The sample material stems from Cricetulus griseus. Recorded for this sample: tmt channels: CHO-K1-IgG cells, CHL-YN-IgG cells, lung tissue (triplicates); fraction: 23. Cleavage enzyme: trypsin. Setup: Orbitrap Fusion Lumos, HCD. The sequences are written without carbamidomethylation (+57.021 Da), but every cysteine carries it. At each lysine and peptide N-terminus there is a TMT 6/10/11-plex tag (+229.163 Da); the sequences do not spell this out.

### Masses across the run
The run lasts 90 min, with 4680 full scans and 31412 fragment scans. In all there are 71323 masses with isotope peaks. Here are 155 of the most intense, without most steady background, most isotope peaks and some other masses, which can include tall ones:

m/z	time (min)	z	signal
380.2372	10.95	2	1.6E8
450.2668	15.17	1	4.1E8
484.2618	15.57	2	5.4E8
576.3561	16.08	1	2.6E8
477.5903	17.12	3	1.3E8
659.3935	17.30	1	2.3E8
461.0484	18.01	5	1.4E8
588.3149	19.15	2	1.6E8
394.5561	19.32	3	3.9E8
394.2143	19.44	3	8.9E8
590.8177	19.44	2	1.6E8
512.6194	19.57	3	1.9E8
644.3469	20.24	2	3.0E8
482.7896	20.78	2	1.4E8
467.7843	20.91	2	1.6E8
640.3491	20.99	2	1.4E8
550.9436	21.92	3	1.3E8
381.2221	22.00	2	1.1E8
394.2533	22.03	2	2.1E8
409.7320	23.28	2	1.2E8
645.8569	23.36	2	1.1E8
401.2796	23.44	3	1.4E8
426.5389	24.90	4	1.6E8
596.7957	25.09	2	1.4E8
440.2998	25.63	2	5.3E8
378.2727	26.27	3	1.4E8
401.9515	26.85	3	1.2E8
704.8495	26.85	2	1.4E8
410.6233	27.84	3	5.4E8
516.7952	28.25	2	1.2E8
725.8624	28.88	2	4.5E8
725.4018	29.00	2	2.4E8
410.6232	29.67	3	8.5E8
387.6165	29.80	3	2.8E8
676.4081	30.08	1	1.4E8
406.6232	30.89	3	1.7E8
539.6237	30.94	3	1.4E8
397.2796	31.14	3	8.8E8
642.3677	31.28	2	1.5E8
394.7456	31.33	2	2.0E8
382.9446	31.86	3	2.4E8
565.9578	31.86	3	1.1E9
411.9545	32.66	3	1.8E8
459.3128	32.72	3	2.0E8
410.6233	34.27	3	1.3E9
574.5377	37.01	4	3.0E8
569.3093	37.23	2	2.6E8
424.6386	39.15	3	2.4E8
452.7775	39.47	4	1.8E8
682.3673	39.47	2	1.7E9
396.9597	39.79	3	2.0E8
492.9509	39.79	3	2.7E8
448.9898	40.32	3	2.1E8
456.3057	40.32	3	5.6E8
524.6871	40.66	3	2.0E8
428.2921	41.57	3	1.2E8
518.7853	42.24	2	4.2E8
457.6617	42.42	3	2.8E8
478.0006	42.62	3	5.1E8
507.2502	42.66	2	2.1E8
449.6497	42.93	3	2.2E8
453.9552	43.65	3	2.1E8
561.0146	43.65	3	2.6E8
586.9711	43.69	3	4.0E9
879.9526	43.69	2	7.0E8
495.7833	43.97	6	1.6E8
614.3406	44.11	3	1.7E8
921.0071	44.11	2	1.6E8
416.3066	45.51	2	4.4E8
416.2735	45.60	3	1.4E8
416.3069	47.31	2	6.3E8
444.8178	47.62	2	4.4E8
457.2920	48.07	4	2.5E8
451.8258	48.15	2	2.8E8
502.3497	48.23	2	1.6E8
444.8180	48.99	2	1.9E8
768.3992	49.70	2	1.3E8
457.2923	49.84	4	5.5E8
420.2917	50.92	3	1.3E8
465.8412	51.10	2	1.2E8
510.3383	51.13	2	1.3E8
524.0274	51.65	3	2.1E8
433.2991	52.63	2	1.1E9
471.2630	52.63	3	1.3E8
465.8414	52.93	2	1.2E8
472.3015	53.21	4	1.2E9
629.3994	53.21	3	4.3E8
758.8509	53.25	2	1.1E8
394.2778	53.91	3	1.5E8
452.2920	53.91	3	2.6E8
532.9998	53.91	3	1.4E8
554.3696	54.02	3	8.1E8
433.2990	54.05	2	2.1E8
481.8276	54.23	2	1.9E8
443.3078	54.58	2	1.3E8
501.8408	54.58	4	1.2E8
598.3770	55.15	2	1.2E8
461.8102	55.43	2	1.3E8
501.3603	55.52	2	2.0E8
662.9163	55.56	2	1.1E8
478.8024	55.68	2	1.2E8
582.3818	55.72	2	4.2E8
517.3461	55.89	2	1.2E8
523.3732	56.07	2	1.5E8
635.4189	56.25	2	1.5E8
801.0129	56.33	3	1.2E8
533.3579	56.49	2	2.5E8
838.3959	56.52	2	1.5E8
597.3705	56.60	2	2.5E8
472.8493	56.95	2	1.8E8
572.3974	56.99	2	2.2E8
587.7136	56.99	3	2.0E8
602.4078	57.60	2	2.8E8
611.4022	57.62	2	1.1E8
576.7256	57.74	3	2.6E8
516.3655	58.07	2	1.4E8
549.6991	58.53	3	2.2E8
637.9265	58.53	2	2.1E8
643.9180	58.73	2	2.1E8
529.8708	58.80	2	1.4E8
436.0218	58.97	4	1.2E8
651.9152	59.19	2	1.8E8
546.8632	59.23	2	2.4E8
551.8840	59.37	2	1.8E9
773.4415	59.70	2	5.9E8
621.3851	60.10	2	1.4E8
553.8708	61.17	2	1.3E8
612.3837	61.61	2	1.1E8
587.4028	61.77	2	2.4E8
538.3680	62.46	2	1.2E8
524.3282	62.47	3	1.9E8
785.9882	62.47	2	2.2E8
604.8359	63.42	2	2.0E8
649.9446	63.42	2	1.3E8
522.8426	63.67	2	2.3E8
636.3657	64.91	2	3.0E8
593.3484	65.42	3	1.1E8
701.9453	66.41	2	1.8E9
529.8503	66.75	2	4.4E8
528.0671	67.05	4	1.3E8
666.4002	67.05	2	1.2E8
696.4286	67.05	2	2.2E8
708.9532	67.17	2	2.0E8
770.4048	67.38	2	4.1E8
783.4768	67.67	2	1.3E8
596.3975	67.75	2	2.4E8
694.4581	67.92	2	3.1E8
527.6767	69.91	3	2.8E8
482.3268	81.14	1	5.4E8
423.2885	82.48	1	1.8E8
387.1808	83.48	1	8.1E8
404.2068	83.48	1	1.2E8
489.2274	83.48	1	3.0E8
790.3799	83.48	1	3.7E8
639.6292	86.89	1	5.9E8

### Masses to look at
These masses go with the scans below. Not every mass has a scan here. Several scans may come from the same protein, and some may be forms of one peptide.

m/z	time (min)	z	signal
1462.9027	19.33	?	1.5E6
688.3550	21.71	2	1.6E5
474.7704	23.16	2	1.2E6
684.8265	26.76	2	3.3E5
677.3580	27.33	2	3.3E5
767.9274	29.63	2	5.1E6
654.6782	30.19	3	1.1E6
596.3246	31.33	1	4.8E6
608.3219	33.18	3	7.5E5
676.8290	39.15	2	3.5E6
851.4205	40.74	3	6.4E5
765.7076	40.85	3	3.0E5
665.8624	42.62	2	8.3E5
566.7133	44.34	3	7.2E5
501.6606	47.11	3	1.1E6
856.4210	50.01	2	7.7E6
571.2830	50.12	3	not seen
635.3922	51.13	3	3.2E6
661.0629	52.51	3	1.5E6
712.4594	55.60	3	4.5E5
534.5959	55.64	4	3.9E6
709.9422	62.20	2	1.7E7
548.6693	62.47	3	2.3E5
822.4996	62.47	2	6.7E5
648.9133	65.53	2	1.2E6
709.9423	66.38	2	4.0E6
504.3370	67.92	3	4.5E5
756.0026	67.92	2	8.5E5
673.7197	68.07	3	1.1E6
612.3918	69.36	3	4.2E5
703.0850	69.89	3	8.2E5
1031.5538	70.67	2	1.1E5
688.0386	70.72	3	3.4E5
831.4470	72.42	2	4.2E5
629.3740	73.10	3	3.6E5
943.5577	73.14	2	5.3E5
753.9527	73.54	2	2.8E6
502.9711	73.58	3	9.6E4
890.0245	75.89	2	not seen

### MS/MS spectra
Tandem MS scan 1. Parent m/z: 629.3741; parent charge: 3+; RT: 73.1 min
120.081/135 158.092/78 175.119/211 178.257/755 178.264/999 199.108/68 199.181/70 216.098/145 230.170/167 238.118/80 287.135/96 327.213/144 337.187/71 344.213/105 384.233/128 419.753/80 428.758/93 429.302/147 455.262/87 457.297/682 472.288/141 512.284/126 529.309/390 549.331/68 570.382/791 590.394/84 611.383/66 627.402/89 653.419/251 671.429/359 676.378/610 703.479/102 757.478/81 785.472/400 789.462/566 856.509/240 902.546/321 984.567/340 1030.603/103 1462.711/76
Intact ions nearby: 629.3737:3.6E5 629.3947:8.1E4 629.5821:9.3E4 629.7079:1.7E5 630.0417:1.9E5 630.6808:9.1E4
Likeliest peptide: GGLLTNAQLLFGPTVR
ID confidence: almost certain
From: Small ribosomal subunit protein uS2m (Mrps2, A0A9J7JMF0)
Ion assignments: imm. F 120.081 | y_1-NH3 158.092 | y_1 175.119 | int(PT) 199.108 | int(TN) 216.098 | whole tag 230.170 | int(TNA) 287.135 | b_2 344.213 | a_3 429.302 | y_4-NH3 455.262 | b_3 457.297 | y_4 472.288 | y_5-NH3 512.284 | y_5 529.309 | b_4 570.382 | b_5-H2O 653.419 | b_5 671.429 | y_6 676.378 | a_6 757.478 | b_6 785.472 | y_7 789.462 | b_7 856.509 | y_8 902.546 | b_8 984.567 | y_9 1030.603

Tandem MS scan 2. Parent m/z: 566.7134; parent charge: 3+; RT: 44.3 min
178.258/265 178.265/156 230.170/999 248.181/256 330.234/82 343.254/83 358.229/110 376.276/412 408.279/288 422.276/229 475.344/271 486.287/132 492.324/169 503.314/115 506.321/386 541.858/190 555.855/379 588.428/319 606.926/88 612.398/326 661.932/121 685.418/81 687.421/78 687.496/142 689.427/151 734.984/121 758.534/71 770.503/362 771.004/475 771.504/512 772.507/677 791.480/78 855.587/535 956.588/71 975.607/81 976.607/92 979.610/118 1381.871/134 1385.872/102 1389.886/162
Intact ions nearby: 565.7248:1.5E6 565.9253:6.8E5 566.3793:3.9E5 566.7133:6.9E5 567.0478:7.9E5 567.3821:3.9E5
Likeliest peptide: GAQKPAVLVK
ID confidence: almost certain
From: Dihydroorotate dehydrogenase (quinone), mitochondrial (Dhodh, G3HAH3)
Ion assignments: whole tag 230.170 | a_2 330.234 | b_2 358.229 | y_1 376.276 | b_4++ 422.276 | y_2 475.344 | b_3 486.287 | b_6++ 506.321 | b_7++ 555.855 | y_3 588.428 | y_7++ 606.926 | b_8++ 612.398 | b_9++ 661.932 | y_4 687.496 | y_5 758.534 | y_6 855.587

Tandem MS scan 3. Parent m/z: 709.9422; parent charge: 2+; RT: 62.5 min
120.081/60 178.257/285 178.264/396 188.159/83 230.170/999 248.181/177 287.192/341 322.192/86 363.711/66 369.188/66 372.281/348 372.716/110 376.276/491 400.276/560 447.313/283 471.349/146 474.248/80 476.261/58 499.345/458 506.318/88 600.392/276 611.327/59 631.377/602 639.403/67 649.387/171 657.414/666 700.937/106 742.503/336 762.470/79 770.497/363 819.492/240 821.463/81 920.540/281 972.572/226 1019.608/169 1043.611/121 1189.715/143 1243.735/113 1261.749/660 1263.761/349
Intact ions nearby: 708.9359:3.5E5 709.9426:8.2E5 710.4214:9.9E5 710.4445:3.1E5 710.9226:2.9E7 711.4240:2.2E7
Likeliest peptide: AVLSGLWSK
ID confidence: more likely than not
From: Protein phosphatase 1 regulatory subunit 1B (I79_005720, G3H5X5), if the peptide is right
Ion assignments: whole tag 230.170 | a_2 372.281 | y_1 376.276 | b_2 400.276 | b_4 600.392 | y_3-H2O 631.377 | b_5-H2O 639.403 | y_3 649.387 | b_5 657.414 | prec-H2O++ 700.937 | a_6 742.503 | y_4 762.470 | b_6 770.497 | y_5 819.492 | y_7 1019.608 | b_8 1043.611

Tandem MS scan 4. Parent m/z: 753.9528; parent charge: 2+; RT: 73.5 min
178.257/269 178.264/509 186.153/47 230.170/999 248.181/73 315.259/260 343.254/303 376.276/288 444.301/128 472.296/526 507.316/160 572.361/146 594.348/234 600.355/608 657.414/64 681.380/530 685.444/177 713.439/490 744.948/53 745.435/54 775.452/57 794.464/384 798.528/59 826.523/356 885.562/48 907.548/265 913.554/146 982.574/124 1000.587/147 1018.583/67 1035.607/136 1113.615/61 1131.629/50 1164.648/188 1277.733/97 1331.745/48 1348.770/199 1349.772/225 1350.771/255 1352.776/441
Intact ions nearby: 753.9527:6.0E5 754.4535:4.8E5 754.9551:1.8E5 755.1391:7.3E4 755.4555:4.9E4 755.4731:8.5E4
Likeliest peptide: LEQLLSSMK
ID confidence: almost certain
From: Isocitrate dehydrogenase [NAD] subunit, mitochondrial (Idh3b, G3H450)
Ion assignments: whole tag 230.170 | a_1 315.259 | b_1 343.254 | y_1 376.276 | a_2 444.301 | b_2 472.296 | y_2 507.316 | a_3 572.361 | y_3 594.348 | b_3 600.355 | y_4 681.380 | a_4 685.444 | b_4 713.439 | prec-H2O++ 744.948 | prec-NH3++ 745.435 | y_5 794.464 | a_5 798.528 | b_5 826.523 | a_6 885.562 | y_6 907.548 | b_6 913.554 | b_7-H2O 982.574 | b_7 1000.587 | y_7-NH3 1018.583 | y_7 1035.607 | b_8-H2O 1113.615 | b_8 1131.629 | y_8 1164.648

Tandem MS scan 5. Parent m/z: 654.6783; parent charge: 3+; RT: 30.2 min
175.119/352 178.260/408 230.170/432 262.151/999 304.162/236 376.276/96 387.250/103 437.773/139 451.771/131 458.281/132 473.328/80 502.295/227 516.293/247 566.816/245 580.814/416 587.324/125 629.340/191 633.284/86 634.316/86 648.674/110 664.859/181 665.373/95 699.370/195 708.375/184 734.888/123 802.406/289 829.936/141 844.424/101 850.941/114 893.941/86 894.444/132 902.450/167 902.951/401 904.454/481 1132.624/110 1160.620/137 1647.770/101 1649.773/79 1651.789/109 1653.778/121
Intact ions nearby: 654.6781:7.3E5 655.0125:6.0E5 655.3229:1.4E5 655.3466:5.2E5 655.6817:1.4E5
Likeliest peptide: KGEEEEPASAVDSR
ID confidence: almost certain
From: A-kinase anchor protein 13 (H671_3g9317, A0A061I9C6)
Ion assignments: y_1 175.119 | whole tag 230.170 | y_2 262.151 | b_3++ 387.250 | b_4++ 451.771 | b_5++ 516.293 | b_6++ 580.814 | b_7++ 629.340 | y_6 634.316 | prec-H2O+++ 648.674 | b_8++ 664.859 | b_9-H2O++ 699.370 | b_9++ 708.375 | b_10-H2O++ 734.888 | y_8 802.406 | b_12++ 850.941 | a_6 1132.624 | b_6 1160.620

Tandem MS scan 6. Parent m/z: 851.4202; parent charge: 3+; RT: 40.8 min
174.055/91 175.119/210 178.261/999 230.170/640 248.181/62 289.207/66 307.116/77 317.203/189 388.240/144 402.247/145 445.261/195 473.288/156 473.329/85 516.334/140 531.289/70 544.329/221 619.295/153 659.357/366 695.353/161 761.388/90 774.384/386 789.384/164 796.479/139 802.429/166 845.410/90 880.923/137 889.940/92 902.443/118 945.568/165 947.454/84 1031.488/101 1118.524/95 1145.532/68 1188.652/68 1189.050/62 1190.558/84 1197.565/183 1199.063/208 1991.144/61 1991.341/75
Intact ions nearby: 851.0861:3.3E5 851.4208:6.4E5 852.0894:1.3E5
Likeliest peptide: no confident match

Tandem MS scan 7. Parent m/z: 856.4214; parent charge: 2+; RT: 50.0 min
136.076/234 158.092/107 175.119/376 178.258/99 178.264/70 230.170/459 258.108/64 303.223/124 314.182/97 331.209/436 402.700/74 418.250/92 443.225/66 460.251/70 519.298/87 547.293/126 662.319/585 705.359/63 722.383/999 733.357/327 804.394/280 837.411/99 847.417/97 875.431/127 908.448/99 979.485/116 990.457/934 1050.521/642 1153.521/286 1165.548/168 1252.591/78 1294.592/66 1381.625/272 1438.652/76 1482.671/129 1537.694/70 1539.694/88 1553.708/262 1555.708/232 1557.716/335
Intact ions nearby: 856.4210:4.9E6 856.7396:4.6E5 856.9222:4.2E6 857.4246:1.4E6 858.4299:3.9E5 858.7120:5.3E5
Likeliest peptide: TSEDAAADYVEGVR
ID confidence: almost certain
From: Dihydroorotate dehydrogenase (quinone), mitochondrial (Dhodh, G3HAH3)
Ion assignments: imm. Y 136.076 | y_1-NH3 158.092 | y_1 175.119 | whole tag 230.170 | int(DAA) 258.108 | a_1 303.223 | y_3-NH3 314.182 | y_3 331.209 | b_2 418.250 | y_4-NH3 443.225 | y_4 460.251 | a_3 519.298 | b_3 547.293 | b_4 662.319 | y_6-NH3 705.359 | y_6 722.383 | b_5 733.357 | b_6 804.394 | y_7 837.411 | prec-H2O++ 847.417 | b_7 875.431 | y_8 908.448 | y_9 979.485 | b_8 990.457 | y_10 1050.521 | b_9 1153.521 | y_11 1165.548 | b_10 1252.591 | y_12 1294.592 | b_11 1381.625 | b_12 1438.652

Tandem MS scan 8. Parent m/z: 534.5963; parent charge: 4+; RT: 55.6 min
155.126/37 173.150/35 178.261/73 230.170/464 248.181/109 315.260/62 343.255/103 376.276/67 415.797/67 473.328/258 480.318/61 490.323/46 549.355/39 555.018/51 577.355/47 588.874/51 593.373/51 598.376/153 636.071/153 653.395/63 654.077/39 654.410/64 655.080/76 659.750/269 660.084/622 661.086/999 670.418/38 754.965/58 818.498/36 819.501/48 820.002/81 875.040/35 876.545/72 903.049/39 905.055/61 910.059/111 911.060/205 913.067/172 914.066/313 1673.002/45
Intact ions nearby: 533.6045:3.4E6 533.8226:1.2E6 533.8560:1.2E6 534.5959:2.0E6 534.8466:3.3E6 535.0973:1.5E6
Likeliest peptide: LFSLKEEKPK
ID confidence: almost certain
From: ADP-ribosylation factor-like 6 interacting protein 1 (Arl6ip1, G3IKE3)
Ion assignments: whole tag 230.170 | a_1 315.260 | b_1 343.255 | y_1 376.276 | y_3++ 415.797 | y_2 473.328 | y_4++ 480.318 | b_2 490.323 | y_8+++ 549.355 | b_8+++ 555.018 | b_3 577.355 | b_6++ 588.874 | y_9+++ 598.376 | b_7++ 653.395

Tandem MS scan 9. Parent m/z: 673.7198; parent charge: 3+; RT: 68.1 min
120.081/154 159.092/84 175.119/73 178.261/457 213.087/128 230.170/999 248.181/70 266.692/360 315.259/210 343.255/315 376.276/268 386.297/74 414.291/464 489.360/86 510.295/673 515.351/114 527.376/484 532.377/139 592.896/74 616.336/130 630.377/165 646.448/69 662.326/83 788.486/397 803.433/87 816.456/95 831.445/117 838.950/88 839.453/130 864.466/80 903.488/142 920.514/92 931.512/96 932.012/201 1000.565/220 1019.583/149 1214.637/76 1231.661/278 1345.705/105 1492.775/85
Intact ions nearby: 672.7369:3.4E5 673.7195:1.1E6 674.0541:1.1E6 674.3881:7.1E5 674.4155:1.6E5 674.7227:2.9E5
Likeliest peptide: LALFNPDVSWDRK
ID confidence: almost certain
From: Cytochrome c oxidase subunit NDUFA4 (Ndufa4, A0A3L7IK36)
Ion assignments: imm. F 120.081 | imm. W 159.092 | int(PD) 213.087 | whole tag 230.170 | y_2++ 266.692 | a_1 315.259 | b_1 343.255 | y_1 376.276 | a_2 386.297 | b_2 414.291 | y_6++ 510.295 | y_2-NH3 515.351 | b_3 527.376 | y_2 532.377 | y_8++ 616.336 | y_3-NH3 630.377 | b_5 788.486 | y_11++ 803.433 | y_4-NH3 816.456 | y_12++ 838.950 | y_12++ isotope 839.453 | y_5-NH3 903.488 | y_5 920.514 | b_7 1000.565 | y_6 1019.583 | y_8-NH3 1214.637 | y_8 1231.661 | y_9 1345.705 | y_10 1492.775

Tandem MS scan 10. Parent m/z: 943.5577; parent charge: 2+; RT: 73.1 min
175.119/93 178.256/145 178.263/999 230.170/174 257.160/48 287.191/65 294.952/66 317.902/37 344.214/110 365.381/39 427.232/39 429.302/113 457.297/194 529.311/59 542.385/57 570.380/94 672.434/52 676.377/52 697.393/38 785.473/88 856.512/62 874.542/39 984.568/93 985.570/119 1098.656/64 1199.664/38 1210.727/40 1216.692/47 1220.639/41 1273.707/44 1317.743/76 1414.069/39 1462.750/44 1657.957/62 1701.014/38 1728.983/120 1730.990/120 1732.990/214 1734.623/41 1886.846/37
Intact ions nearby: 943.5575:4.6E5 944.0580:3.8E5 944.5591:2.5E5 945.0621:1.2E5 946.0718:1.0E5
The same neutral mass as scan 1, in a different charge state and at about the same time. Recurring here: that scan's b_3, b_4, b_6, b_7, b_8, y_1, y_5 and y_6.
Likeliest peptide: GGLLTNAQLLFGPTVR
ID confidence: almost certain
From: Small ribosomal subunit protein uS2m (Mrps2, A0A9J7JMF0)
Ion assignments: y_1 175.119 | whole tag 230.170 | y_2-NH3 257.160 | b_1 287.191 | b_2 344.214 | int(NAQL) 427.232 | a_3 429.302 | b_3 457.297 | y_5 529.311 | a_4 542.385 | b_4 570.380 | y_6 676.377 | b_6 785.473 | b_7 856.512 | b_8 984.568 | b_10 1210.727

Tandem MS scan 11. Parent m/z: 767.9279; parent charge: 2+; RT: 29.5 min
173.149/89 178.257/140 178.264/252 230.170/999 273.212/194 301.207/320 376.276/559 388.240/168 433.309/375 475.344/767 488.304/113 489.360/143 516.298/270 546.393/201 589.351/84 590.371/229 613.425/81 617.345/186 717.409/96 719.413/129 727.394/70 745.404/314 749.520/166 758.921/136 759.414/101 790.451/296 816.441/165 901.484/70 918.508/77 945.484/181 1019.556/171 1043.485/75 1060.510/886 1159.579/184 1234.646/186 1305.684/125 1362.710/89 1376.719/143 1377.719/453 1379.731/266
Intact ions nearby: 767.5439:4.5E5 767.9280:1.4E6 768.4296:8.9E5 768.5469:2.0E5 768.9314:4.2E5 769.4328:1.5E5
Likeliest peptide: ASQTQAEDVK
ID confidence: almost certain
From: Isocitrate dehydrogenase [NAD] subunit, mitochondrial (Idh3b, G3H450)
Ion assignments: whole tag 230.170 | a_1 273.212 | b_1 301.207 | y_1 376.276 | b_2 388.240 | y_2 475.344 | a_3 488.304 | b_3 516.298 | a_4 589.351 | y_3 590.371 | b_4 617.345 | a_5 717.409 | y_4 719.413 | b_5-H2O 727.394 | b_5 745.404 | prec-H2O++ 758.921 | prec-NH3++ 759.414 | y_5 790.451 | b_6 816.441 | y_6-NH3 901.484 | y_6 918.508 | b_7 945.484 | y_7 1019.556 | b_8-NH3 1043.485 | b_8 1060.510 | b_9 1159.579 | y_9 1234.646

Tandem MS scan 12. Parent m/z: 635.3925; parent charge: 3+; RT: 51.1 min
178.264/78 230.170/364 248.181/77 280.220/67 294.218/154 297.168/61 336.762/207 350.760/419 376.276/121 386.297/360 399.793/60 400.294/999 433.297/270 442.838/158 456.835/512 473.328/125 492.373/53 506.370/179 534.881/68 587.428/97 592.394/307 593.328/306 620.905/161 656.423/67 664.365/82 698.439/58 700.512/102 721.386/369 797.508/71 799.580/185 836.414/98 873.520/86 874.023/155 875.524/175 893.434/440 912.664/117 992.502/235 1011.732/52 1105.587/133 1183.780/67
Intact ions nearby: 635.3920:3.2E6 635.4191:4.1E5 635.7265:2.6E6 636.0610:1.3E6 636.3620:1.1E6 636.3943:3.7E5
Likeliest peptide: KLVIVGDGACGK
ID confidence: almost certain
From: Transforming protein RhoA-like protein (H671_4g12612, A0A061I739)
Ion assignments: whole tag 230.170 | b_1++ 294.218 | y_3++ 297.168 | b_2++ 350.760 | y_1 376.276 | b_3++ 400.294 | y_2 433.297 | b_4++ 456.835 | b_5++ 506.370 | b_6++ 534.881 | b_1 587.428 | b_7++ 592.394 | y_3 593.328 | b_8++ 620.905 | b_9++ 656.423 | y_4 664.365 | b_2 700.512 | y_5 721.386 | b_3 799.580 | y_6 836.414 | y_7 893.434 | b_4 912.664 | y_8 992.502 | b_5 1011.732 | y_9 1105.587 | b_7 1183.780

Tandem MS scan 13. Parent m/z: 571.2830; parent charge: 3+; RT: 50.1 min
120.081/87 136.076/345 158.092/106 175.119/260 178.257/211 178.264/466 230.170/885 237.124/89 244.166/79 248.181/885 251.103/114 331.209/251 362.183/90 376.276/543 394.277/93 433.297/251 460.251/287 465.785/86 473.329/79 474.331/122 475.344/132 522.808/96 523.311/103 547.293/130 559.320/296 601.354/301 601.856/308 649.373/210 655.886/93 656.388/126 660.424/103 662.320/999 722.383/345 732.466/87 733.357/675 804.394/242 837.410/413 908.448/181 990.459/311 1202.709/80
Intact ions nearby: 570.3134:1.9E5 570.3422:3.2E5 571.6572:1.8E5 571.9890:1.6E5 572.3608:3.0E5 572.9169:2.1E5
Same neutral mass as scan 7, in a different charge state and at about the same time. The peaks in common include scan 7's b_6, b_8, y_1, y_3, y_4, y_6, y_7 and y_8.
Likeliest peptide: TSEDAAADYVEGVR
ID confidence: almost certain
From: Dihydroorotate dehydrogenase (quinone), mitochondrial (Dhodh, G3HAH3)
Ion assignments: imm. Y 136.076 | y_1-NH3 158.092 | y_1 175.119 | whole tag 230.170 | y_3 331.209 | y_4 460.251 | b_3 547.293 | y_5 559.320 | b_4 662.320 | y_6 722.383 | b_5 733.357 | b_6 804.394 | y_7 837.410 | y_8 908.448 | b_8 990.459

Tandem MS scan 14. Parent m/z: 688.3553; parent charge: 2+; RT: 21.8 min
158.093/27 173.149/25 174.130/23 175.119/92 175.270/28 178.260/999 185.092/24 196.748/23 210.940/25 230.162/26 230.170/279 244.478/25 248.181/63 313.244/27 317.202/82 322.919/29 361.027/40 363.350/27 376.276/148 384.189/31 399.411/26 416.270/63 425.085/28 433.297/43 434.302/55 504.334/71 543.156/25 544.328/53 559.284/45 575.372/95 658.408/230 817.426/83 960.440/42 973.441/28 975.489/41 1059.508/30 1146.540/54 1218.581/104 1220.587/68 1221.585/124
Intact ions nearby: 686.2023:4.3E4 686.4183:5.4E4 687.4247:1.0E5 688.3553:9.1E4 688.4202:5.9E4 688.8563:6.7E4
Likeliest peptide: SVQSGETGPER
ID confidence: almost certain
From: LOW QUALITY PROTEIN: BEN domain-containing protein 4 isoform X3 (LOC100766260, A0A9J7J883)
Ion assignments: y_1-NH3 158.093 | y_1 175.119 | whole tag 230.170 | b_1 317.202 | y_3-NH3 384.189 | b_2 416.270 | b_3 544.328 | y_5 559.284 | b_6 817.426 | y_9 960.440 | b_8 975.489 | y_10 1059.508

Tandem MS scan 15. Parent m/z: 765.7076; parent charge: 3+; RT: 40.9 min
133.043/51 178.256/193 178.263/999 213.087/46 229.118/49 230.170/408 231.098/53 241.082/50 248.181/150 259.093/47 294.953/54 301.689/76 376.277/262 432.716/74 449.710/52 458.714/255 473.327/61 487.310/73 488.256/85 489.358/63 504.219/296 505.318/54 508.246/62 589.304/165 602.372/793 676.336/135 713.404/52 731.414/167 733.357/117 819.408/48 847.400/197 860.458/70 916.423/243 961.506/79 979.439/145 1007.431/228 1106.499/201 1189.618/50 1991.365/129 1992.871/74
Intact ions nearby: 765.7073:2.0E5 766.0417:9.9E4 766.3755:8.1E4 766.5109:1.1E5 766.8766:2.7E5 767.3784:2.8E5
Likeliest peptide: EETSGNCVVETEEPEK
ID confidence: almost certain
From: A-kinase anchor protein 13 (H671_3g9317, A0A061I9C6)
Ion assignments: imm. C(cam) 133.043 | int(ET-H2O) 213.087 | int(VE) 229.118 | whole tag 230.170 | int(ET) 231.098 | int(EE-H2O) 241.082 | int(EE) 259.093 | y_3++ 301.689 | y_1 376.277 | y_2-H2O 487.310 | b_2 488.256 | y_2 505.318 | b_3 589.304 | y_3 602.372 | b_4 676.336 | y_4-H2O 713.404 | y_4 731.414 | b_5 733.357 | a_6 819.408 | b_6 847.400 | y_5 860.458 | y_6 961.506 | a_7 979.439 | b_7 1007.431 | b_8 1106.499 | y_8 1189.618

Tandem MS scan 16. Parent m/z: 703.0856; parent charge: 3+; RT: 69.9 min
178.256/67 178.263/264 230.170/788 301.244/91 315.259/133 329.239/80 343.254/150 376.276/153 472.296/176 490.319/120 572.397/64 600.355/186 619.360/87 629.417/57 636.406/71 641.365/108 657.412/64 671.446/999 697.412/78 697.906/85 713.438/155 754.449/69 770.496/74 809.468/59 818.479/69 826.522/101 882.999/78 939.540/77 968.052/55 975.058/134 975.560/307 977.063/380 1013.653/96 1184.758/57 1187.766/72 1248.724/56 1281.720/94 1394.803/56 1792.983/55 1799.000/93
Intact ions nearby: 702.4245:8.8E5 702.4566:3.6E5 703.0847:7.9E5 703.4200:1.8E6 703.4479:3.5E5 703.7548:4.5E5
Compared with scan 4, the neutral mass is about 600.34 Da heavier. Shared peaks include scan 4's b_1, b_2, b_3, b_4, b_5 and y_1. Shifted by that mass: that scan's y_4 to 1281.720 (y_7 here), y_5 to 1394.803 (y_8 here).
Likeliest peptide: LEQLLSSMKENK
ID confidence: almost certain
From: Isocitrate dehydrogenase [NAD] subunit, mitochondrial (Idh3b, G3H450)
Ion assignments: whole tag 230.170 | a_1 315.259 | b_1 343.254 | y_1 376.276 | b_2 472.296 | y_2 490.319 | b_3 600.355 | y_3 619.360 | y_7++ 641.365 | prec-NH3+++ 697.412 | y_8++ 697.906 | b_4 713.438 | y_9++ 754.449 | b_10++ 809.468 | y_10++ 818.479 | b_5 826.522 | y_11++ 882.999 | y_7 1281.720 | y_8 1394.803

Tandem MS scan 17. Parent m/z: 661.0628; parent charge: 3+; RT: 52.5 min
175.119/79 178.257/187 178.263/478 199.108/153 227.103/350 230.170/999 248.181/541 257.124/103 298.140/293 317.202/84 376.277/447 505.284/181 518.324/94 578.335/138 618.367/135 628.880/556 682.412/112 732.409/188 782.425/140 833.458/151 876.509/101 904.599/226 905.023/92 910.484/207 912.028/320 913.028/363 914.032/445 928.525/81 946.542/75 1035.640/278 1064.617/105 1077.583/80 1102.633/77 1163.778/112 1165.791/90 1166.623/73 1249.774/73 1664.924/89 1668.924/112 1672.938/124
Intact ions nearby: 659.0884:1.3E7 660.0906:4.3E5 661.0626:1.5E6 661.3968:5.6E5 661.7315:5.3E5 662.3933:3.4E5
Likeliest peptide: SSTINTIMGNKK
ID confidence: almost certain
From: Large subunit GTPase 1 homolog (Lsg1, G3GSI7)
Ion assignments: whole tag 230.170 | b_1 317.202 | y_1 376.277 | b_3 505.284 | y_5++ 518.324 | b_4 618.367 | y_8++ 682.412 | b_5 732.409 | b_6 833.458 | y_4 904.599 | b_7-H2O 928.525 | b_7 946.542 | y_5 1035.640 | b_8 1077.583 | y_7 1249.774

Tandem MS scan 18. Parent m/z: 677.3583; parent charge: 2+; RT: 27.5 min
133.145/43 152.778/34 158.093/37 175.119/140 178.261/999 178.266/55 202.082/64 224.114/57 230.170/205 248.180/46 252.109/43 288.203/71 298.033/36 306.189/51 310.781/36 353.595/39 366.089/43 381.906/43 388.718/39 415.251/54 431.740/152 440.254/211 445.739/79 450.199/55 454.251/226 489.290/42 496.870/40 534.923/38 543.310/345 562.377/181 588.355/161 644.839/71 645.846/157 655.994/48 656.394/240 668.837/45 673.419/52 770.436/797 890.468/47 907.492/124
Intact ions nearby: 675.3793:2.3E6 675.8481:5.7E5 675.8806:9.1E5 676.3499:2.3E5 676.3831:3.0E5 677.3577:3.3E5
Likeliest peptide: ANQINHINSN
ID confidence: about even
From: Integrator complex subunit 6 (Ints6, A0A8C2MCE7), if the peptide is right
Ion assignments: y_2-H2O 202.082 | whole tag 230.170 | b_2 415.251 | b_6-NH3++ 445.739 | b_6++ 454.251 | b_3 543.310 | b_4 656.394 | b_5 770.436 | b_6-NH3 890.468 | b_6 907.492

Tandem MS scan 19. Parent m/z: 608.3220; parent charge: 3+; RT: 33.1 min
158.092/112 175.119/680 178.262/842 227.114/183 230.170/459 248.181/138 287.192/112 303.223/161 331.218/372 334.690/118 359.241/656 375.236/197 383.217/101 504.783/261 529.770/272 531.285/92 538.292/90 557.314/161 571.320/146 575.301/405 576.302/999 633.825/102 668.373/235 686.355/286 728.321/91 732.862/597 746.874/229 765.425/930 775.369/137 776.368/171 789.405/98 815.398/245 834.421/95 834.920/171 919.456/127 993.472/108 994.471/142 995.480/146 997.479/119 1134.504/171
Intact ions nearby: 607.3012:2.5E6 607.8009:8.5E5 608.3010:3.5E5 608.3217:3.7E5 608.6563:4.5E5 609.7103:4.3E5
Likeliest peptide: TPEEESRPPPDLAR
ID confidence: almost certain
From: RNA polymerase II associated protein 1 (Rpap1, A0A8C2M462)
Ion assignments: y_1-NH3 158.092 | y_1 175.119 | whole tag 230.170 | a_1 303.223 | b_1 331.218 | y_6++ 334.690 | y_3 359.241 | y_7++ 383.217 | y_9++ 504.783 | b_7++ 529.770 | b_3 557.314 | y_5 571.320 | y_11++ 633.825 | y_6 668.373 | b_4 686.355 | int(PEEESR) 728.321 | b_11++ 732.862 | y_13++ 746.874 | y_7 765.425 | b_12++ 789.405 | b_5 815.398

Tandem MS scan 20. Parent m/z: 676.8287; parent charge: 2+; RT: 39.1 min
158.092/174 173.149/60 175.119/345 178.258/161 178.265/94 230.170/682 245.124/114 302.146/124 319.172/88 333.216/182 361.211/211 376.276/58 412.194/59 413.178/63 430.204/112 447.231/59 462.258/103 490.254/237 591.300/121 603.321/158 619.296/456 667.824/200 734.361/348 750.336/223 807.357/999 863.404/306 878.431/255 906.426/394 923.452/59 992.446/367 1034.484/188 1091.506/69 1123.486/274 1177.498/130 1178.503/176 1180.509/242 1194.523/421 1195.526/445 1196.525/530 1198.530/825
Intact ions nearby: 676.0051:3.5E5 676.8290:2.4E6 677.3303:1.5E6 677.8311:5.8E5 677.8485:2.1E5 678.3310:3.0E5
Likeliest peptide: MEEMGVQGSR
ID confidence: almost certain
From: Protein CASC3 (Casc3, A0A8C2M6A6)
Ion assignments: y_1-NH3 158.092 | y_1 175.119 | whole tag 230.170 | y_2-NH3 245.124 | y_3-NH3 302.146 | y_3 319.172 | a_1 333.216 | b_1 361.211 | y_4-NH3 430.204 | y_4 447.231 | a_2 462.258 | b_2 490.254 | a_3 591.300 | y_6 603.321 | b_3 619.296 | prec-H2O++ 667.824 | y_7 734.361 | b_4 750.336 | b_5 807.357 | y_8 863.404 | a_6 878.431 | b_6 906.426 | y_9 992.446 | b_7 1034.484 | b_8 1091.506

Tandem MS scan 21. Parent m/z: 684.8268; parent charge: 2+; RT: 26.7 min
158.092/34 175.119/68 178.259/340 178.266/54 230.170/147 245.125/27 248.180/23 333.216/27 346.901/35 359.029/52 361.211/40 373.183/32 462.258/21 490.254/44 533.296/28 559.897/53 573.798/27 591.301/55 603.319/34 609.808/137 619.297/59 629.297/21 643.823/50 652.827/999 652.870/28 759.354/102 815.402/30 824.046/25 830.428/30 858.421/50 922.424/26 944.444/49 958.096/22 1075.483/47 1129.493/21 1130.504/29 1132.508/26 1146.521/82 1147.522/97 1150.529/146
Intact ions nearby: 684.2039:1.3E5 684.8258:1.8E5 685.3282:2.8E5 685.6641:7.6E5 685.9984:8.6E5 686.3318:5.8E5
Against scan 20, the neutral mass is about 16.00 Da heavier. Shared peaks include scan 20's b_1, b_2, b_3, y_1 and y_6. Moved by the same mass: that scan's b_6 to 922.424.
Likeliest peptide: MEEM[+15.9949]GVQGSR
ID confidence: highly likely
From: Protein CASC3 (Casc3, A0A8C2M6A6)
Ion assignments: y_1-NH3 158.092 | y_1 175.119 | whole tag 230.170 | y_2-NH3 245.125 | a_1 333.216 | b_1 361.211 | a_2 462.258 | b_2 490.254 | a_3 591.301 | y_6 603.319 | b_3 619.297 | prec-CH4SO++ 652.827 | b_5-CH4SO 759.354 | y_8-CH4SO 815.402 | b_6-CH4SO 858.421 | b_6 922.424 | y_9-CH4SO 944.444

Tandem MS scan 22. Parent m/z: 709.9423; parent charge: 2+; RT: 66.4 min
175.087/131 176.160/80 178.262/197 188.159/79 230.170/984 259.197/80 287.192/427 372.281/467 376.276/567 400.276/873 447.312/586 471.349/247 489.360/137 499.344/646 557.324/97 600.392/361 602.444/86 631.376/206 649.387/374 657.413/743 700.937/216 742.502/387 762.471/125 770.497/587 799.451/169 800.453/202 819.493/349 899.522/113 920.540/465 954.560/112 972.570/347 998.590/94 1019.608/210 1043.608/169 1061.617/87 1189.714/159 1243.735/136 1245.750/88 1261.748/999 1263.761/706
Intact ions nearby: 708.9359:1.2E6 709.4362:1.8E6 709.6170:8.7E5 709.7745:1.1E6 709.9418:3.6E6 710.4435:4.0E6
Likeliest peptide: AVLSGLWSK
ID confidence: more likely than not
From: Protein phosphatase 1 regulatory subunit 1B (I79_005720, G3H5X5), if the peptide is right
Ion assignments: whole tag 230.170 | a_2 372.281 | y_1 376.276 | b_2 400.276 | b_4 600.392 | y_3-H2O 631.376 | y_3 649.387 | b_5 657.413 | prec-H2O++ 700.937 | a_6 742.502 | y_4 762.471 | b_6 770.497 | y_5 819.493 | y_7 1019.608 | b_8 1043.608

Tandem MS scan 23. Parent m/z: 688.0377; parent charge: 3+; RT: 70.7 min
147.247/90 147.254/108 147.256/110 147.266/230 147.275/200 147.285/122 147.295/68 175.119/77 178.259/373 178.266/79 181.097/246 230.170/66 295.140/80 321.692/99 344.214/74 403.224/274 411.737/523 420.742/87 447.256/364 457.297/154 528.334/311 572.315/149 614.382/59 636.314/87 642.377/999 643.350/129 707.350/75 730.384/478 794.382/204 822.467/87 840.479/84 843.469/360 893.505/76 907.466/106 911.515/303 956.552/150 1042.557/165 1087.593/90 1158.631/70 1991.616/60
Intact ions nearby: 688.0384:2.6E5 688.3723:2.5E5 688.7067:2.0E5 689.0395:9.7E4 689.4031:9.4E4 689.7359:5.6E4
Likeliest peptide: NIANPTAMLLSASNM[+15.9949]LR
ID confidence: almost certain
From: Isocitrate dehydrogenase [NAD] subunit, mitochondrial (Idh3b, G3H450)
Ion assignments: y_1 175.119 | whole tag 230.170 | b_1 344.214 | b_2 457.297 | b_3 528.334 | y_5-CH4SO 572.315 | a_4 614.382 | y_5 636.314 | b_4 642.377 | y_6-CH4SO 643.350 | y_6 707.350 | y_7-CH4SO 730.384 | y_7 794.382 | b_6-H2O 822.467 | b_6 840.479 | y_8-CH4SO 843.469 | b_7-H2O 893.505 | y_8 907.466 | b_7 911.515 | y_9-CH4SO 956.552 | b_8 1042.557 | y_10-CH4SO 1087.593 | y_11-CH4SO 1158.631

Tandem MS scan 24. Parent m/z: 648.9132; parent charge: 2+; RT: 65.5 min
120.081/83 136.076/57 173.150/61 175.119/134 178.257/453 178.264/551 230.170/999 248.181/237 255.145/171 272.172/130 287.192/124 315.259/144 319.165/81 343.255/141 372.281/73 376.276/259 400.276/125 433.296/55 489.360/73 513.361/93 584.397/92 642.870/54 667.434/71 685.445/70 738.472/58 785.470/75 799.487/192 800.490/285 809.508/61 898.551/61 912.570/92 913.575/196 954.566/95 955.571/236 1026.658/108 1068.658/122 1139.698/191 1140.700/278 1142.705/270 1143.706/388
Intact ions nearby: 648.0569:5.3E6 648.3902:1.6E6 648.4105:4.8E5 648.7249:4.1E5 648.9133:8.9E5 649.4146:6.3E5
Likeliest peptide: GLLATNLLPR
ID confidence: almost certain
From: RNA polymerase II associated protein 1 (Rpap1, A0A8C2M462)
Ion assignments: y_1 175.119 | whole tag 230.170 | y_2-NH3 255.145 | y_2 272.172 | b_1 287.192 | a_2 372.281 | b_2 400.276 | b_3 513.361 | b_4 584.397 | b_5-H2O 667.434 | b_5 685.445 | b_6 799.487 | b_7 912.570

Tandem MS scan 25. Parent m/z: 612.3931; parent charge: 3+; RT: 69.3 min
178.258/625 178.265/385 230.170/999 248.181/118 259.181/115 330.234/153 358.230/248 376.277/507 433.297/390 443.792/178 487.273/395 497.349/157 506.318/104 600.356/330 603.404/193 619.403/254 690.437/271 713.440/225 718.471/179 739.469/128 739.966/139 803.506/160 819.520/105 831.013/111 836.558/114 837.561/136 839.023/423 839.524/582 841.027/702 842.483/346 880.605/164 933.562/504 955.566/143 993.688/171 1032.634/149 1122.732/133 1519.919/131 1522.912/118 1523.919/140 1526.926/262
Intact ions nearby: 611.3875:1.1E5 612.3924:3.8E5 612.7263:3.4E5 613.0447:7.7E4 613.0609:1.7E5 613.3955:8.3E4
Likeliest peptide: QELLELFKK
ID confidence: almost certain
From: Large subunit GTPase 1 homolog (Lsg1, G3GSI7)
Ion assignments: whole tag 230.170 | a_1 330.234 | b_1 358.230 | y_1 376.277 | b_2 487.273 | y_4++ 497.349 | b_3 600.356 | b_4 713.440 | y_8++ 739.469 | y_8++ isotope 739.966 | b_5 842.483 | y_3 880.605 | b_6 955.566 | y_4 993.688 | y_5 1122.732

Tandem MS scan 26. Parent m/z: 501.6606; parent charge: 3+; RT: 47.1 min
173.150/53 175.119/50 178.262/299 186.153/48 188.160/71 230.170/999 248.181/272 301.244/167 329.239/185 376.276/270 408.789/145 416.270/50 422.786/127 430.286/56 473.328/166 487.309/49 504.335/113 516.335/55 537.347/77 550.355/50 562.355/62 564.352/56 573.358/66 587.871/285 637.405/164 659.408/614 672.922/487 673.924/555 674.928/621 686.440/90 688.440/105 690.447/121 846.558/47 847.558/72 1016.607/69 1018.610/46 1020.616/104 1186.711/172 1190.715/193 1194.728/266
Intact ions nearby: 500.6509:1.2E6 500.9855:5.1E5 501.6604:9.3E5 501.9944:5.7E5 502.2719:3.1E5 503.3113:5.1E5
Likeliest peptide: VTGKPWK
ID confidence: almost certain
From: Large subunit GTPase 1 homolog (Lsg1, G3GSI7)
Ion assignments: whole tag 230.170 | a_1 301.244 | b_1 329.239 | y_1 376.276 | b_4++ 422.786 | b_2 430.286 | b_3 487.309 | int(TGK) 516.335 | y_5++ 537.347 | y_2 562.355 | b_6++ 564.352 | y_6++ 587.871 | y_3 659.408

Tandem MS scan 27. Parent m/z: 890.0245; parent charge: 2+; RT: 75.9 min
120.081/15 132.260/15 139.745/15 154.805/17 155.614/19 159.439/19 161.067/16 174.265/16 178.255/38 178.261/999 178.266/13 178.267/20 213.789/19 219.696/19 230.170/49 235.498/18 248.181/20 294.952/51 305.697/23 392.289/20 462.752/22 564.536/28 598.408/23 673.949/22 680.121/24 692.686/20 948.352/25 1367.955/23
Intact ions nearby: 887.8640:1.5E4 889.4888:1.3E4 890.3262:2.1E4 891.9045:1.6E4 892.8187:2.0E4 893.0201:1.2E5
Likeliest peptide: not identified

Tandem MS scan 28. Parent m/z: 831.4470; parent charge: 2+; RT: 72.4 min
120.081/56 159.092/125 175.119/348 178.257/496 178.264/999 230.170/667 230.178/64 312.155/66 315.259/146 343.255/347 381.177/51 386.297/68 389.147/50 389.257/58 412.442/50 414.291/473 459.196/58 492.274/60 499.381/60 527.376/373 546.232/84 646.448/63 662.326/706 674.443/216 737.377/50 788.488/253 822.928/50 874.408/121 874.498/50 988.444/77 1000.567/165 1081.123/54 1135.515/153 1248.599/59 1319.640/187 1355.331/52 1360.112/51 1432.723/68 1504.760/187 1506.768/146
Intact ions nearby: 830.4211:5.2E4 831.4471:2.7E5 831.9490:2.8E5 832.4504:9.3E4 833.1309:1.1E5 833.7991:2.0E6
Against scan 9, the neutral mass is about 357.26 Da lighter. Shared peaks include that scan's b_1, b_2, b_3, b_5 and b_7. Moved by the same mass: scan 9's y_2 to 175.119 (y_1 here), y_6 to 662.326 (y_5 here), y_8 to 874.408 (y_7 here), y_9 to 988.444 (y_8 here), y_10 to 1135.515 (y_9 here).
Likeliest peptide: LALFNPDVSWDR
ID confidence: almost certain
From: Cytochrome c oxidase subunit NDUFA4 (Ndufa4, A0A3L7IK36)
Ion assignments: imm. F 120.081 | imm. W 159.092 | y_1 175.119 | whole tag 230.170 | int(PDV) 312.155 | a_1 315.259 | b_1 343.255 | a_2 386.297 | int(SWD) 389.147 | b_2 414.291 | y_3-NH3 459.196 | a_3 499.381 | b_3 527.376 | y_4-NH3 546.232 | a_4 646.448 | y_5 662.326 | b_4 674.443 | b_5 788.488 | prec-NH3++ 822.928 | y_7 874.408 | y_8 988.444 | b_7 1000.567 | y_9 1135.515 | y_10 1248.599 | y_11 1319.640

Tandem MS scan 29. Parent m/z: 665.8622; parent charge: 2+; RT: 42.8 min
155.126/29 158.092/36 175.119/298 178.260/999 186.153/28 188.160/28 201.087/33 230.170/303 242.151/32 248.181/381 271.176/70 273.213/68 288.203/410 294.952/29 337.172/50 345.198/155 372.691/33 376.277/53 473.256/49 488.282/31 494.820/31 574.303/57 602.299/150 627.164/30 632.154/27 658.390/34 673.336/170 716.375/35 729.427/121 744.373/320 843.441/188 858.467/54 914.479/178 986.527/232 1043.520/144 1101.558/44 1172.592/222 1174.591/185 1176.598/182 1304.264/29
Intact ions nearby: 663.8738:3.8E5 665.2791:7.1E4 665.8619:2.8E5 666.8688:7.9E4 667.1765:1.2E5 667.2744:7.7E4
Likeliest peptide: DQEAAVAELR
ID confidence: almost certain
From: Calcium/calmodulin-dependent protein kinase type 1G (I79_004443, G3H2M6)
Ion assignments: y_1-NH3 158.092 | y_1 175.119 | int(EA) 201.087 | whole tag 230.170 | int(AAV) 242.151 | y_2-NH3 271.176 | y_2 288.203 | b_1 345.198 | b_2 473.256 | y_4 488.282 | a_3 574.303 | b_3 602.299 | y_6 658.390 | b_4 673.336 | a_5 716.375 | y_7 729.427 | b_5 744.373 | b_6 843.441 | y_8 858.467 | b_7 914.479 | y_9 986.527 | b_8 1043.520

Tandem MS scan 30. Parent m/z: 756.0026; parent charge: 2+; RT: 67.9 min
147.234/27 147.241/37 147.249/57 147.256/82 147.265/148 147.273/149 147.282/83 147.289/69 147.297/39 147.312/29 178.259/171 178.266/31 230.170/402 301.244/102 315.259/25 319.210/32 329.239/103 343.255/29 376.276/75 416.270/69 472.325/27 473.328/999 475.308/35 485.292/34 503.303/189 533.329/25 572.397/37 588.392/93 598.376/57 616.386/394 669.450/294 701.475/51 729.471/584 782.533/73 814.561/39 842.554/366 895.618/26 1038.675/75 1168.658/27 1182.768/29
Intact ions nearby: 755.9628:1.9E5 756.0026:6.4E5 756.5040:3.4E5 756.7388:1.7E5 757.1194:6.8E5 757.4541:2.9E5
Likeliest peptide: VSSLLLPVPK
ID confidence: almost certain
From: RNA polymerase II associated protein 1 (Rpap1, A0A8C2M462)
Ion assignments: whole tag 230.170 | a_1 301.244 | b_1 329.239 | y_1 376.276 | b_2 416.270 | y_2 473.328 | a_3 475.308 | b_3-H2O 485.292 | b_3 503.303 | y_3 572.397 | a_4 588.392 | b_4-H2O 598.376 | b_4 616.386 | y_4 669.450 | a_5 701.475 | b_5 729.471 | y_5 782.533 | a_6 814.561 | b_6 842.554 | y_6 895.618 | b_8 1038.675 | y_9 1182.768

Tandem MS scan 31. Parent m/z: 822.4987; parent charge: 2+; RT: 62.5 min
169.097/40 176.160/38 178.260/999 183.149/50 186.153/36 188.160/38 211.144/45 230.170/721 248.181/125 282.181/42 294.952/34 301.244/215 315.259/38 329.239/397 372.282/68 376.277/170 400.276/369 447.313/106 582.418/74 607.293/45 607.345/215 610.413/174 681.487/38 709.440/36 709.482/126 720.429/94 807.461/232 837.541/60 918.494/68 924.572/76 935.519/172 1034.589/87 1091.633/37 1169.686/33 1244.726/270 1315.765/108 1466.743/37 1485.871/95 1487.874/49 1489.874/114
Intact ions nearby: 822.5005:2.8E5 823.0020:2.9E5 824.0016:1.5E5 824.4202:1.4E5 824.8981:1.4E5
Likeliest peptide: VAPLVQSLCAK
ID confidence: almost certain
From: Acyl-CoA (8-3)-desaturase (Fads1, A0A8C2MI09)
Ion assignments: int(AP) 169.097 | int(PL-CO) 183.149 | int(PL) 211.144 | whole tag 230.170 | int(APL) 282.181 | a_1 301.244 | b_1 329.239 | a_2 372.282 | y_1 376.277 | b_2 400.276 | y_2 447.313 | a_4 582.418 | y_3 607.345 | b_4 610.413 | a_5 681.487 | b_5 709.482 | y_4 720.429 | y_5 807.461 | b_6 837.541 | y_6-NH3 918.494 | b_7 924.572 | y_6 935.519 | y_7 1034.589 | y_9 1244.726 | y_10 1315.765

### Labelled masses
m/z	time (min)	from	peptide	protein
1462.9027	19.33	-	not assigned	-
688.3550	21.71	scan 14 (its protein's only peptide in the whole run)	SVQSGETGPER	LOW QUALITY PROTEIN: BEN domain-containing protein 4 isoform X3 (A0A9J7J883) (rests on one peptide)
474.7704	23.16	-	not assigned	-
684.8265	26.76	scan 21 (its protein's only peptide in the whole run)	MEEM[+15.9949]GVQGSR	Casc3 (rests on one peptide)
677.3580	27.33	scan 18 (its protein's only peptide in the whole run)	ANQINHINSN (uncertain)	Ints6, if the peptide is right (rests on one peptide)
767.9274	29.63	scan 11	ASQTQAEDVK	Idh3b
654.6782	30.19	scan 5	KGEEEEPASAVDSR	A-kinase anchor protein 13 (A0A061I9C6)
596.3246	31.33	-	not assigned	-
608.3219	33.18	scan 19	TPEEESRPPPDLAR	Rpap1
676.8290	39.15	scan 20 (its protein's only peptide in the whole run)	MEEMGVQGSR	Casc3 (rests on one peptide)
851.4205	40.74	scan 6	not assigned	-
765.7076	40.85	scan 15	EETSGNCVVETEEPEK	A-kinase anchor protein 13 (A0A061I9C6)
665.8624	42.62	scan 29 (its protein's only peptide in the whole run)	DQEAAVAELR	Calcium/calmodulin-dependent protein kinase type 1G (G3H2M6) (rests on one peptide)
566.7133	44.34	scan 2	GAQKPAVLVK	Dhodh
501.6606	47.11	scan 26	VTGKPWK	Lsg1
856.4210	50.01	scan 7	TSEDAAADYVEGVR	Dhodh
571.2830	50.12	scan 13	TSEDAAADYVEGVR	Dhodh
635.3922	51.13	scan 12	KLVIVGDGACGK	Transforming protein RhoA-like protein (A0A061I739)
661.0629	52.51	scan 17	SSTINTIMGNKK	Lsg1
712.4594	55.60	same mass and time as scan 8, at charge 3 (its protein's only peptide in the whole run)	LFSLKEEKPK	Arl6ip1 (rests on one peptide)
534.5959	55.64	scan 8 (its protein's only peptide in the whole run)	LFSLKEEKPK	Arl6ip1 (rests on one peptide)
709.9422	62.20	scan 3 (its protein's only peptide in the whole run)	AVLSGLWSK (uncertain)	Protein phosphatase 1 regulatory subunit 1B (G3H5X5), if the peptide is right (rests on one peptide)
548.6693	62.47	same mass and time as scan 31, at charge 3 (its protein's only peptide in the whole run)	VAPLVQSLCAK	Fads1 (rests on one peptide)
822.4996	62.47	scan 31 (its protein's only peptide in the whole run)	VAPLVQSLCAK	Fads1 (rests on one peptide)
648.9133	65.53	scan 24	GLLATNLLPR	Rpap1
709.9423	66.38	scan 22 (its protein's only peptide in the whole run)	AVLSGLWSK (uncertain)	Protein phosphatase 1 regulatory subunit 1B (G3H5X5), if the peptide is right (rests on one peptide)
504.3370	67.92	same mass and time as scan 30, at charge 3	VSSLLLPVPK	Rpap1
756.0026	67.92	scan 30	VSSLLLPVPK	Rpap1
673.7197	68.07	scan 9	LALFNPDVSWDRK	Ndufa4
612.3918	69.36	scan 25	QELLELFKK	Lsg1
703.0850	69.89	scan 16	LEQLLSSMKENK	Idh3b
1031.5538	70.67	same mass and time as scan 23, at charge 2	NIANPTAMLLSASNM[+15.9949]LR	Idh3b
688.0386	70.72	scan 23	NIANPTAMLLSASNM[+15.9949]LR	Idh3b
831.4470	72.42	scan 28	LALFNPDVSWDR	Ndufa4
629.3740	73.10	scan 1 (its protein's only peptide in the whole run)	GGLLTNAQLLFGPTVR	Mrps2 (rests on one peptide)
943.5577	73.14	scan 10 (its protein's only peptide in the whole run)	GGLLTNAQLLFGPTVR	Mrps2 (rests on one peptide)
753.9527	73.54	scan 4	LEQLLSSMK	Idh3b
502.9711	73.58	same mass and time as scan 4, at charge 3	LEQLLSSMK	Idh3b
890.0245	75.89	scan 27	not assigned	-

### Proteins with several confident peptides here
- Scans 2, 7 and 13: 2 peptides of Dihydroorotate dehydrogenase (quinone), mitochondrial (Dhodh, G3HAH3). These scans cover residues 186-199 and 245-254 of its 395 residues.
- Scans 4, 11, 16 and 23: 4 peptides of Isocitrate dehydrogenase [NAD] subunit, mitochondrial (Idh3b, G3H450). These scans cover residues 35-44, 97-108 and 318-334 of its 385 residues.
- Scans 5 and 15: 2 peptides of A-kinase anchor protein 13 (H671_3g9317, A0A061I9C6). These scans cover residues 399-412 and 1307-1322 of its 2821 residues.
- Scans 9 and 28: 2 peptides of Cytochrome c oxidase subunit NDUFA4 (Ndufa4, A0A3L7IK36). These scans cover residues 36-48 of its 82 residues.
- Scans 17, 25 and 26: 3 peptides of Large subunit GTPase 1 homolog (Lsg1, G3GSI7). These scans cover residues 357-365, 390-401 and 622-628 of its 648 residues.
- Scans 19, 24 and 30: 3 peptides of RNA polymerase II associated protein 1 (Rpap1, A0A8C2M462). These scans cover residues 529-542, 548-557 and 1092-1101 of its 1399 residues.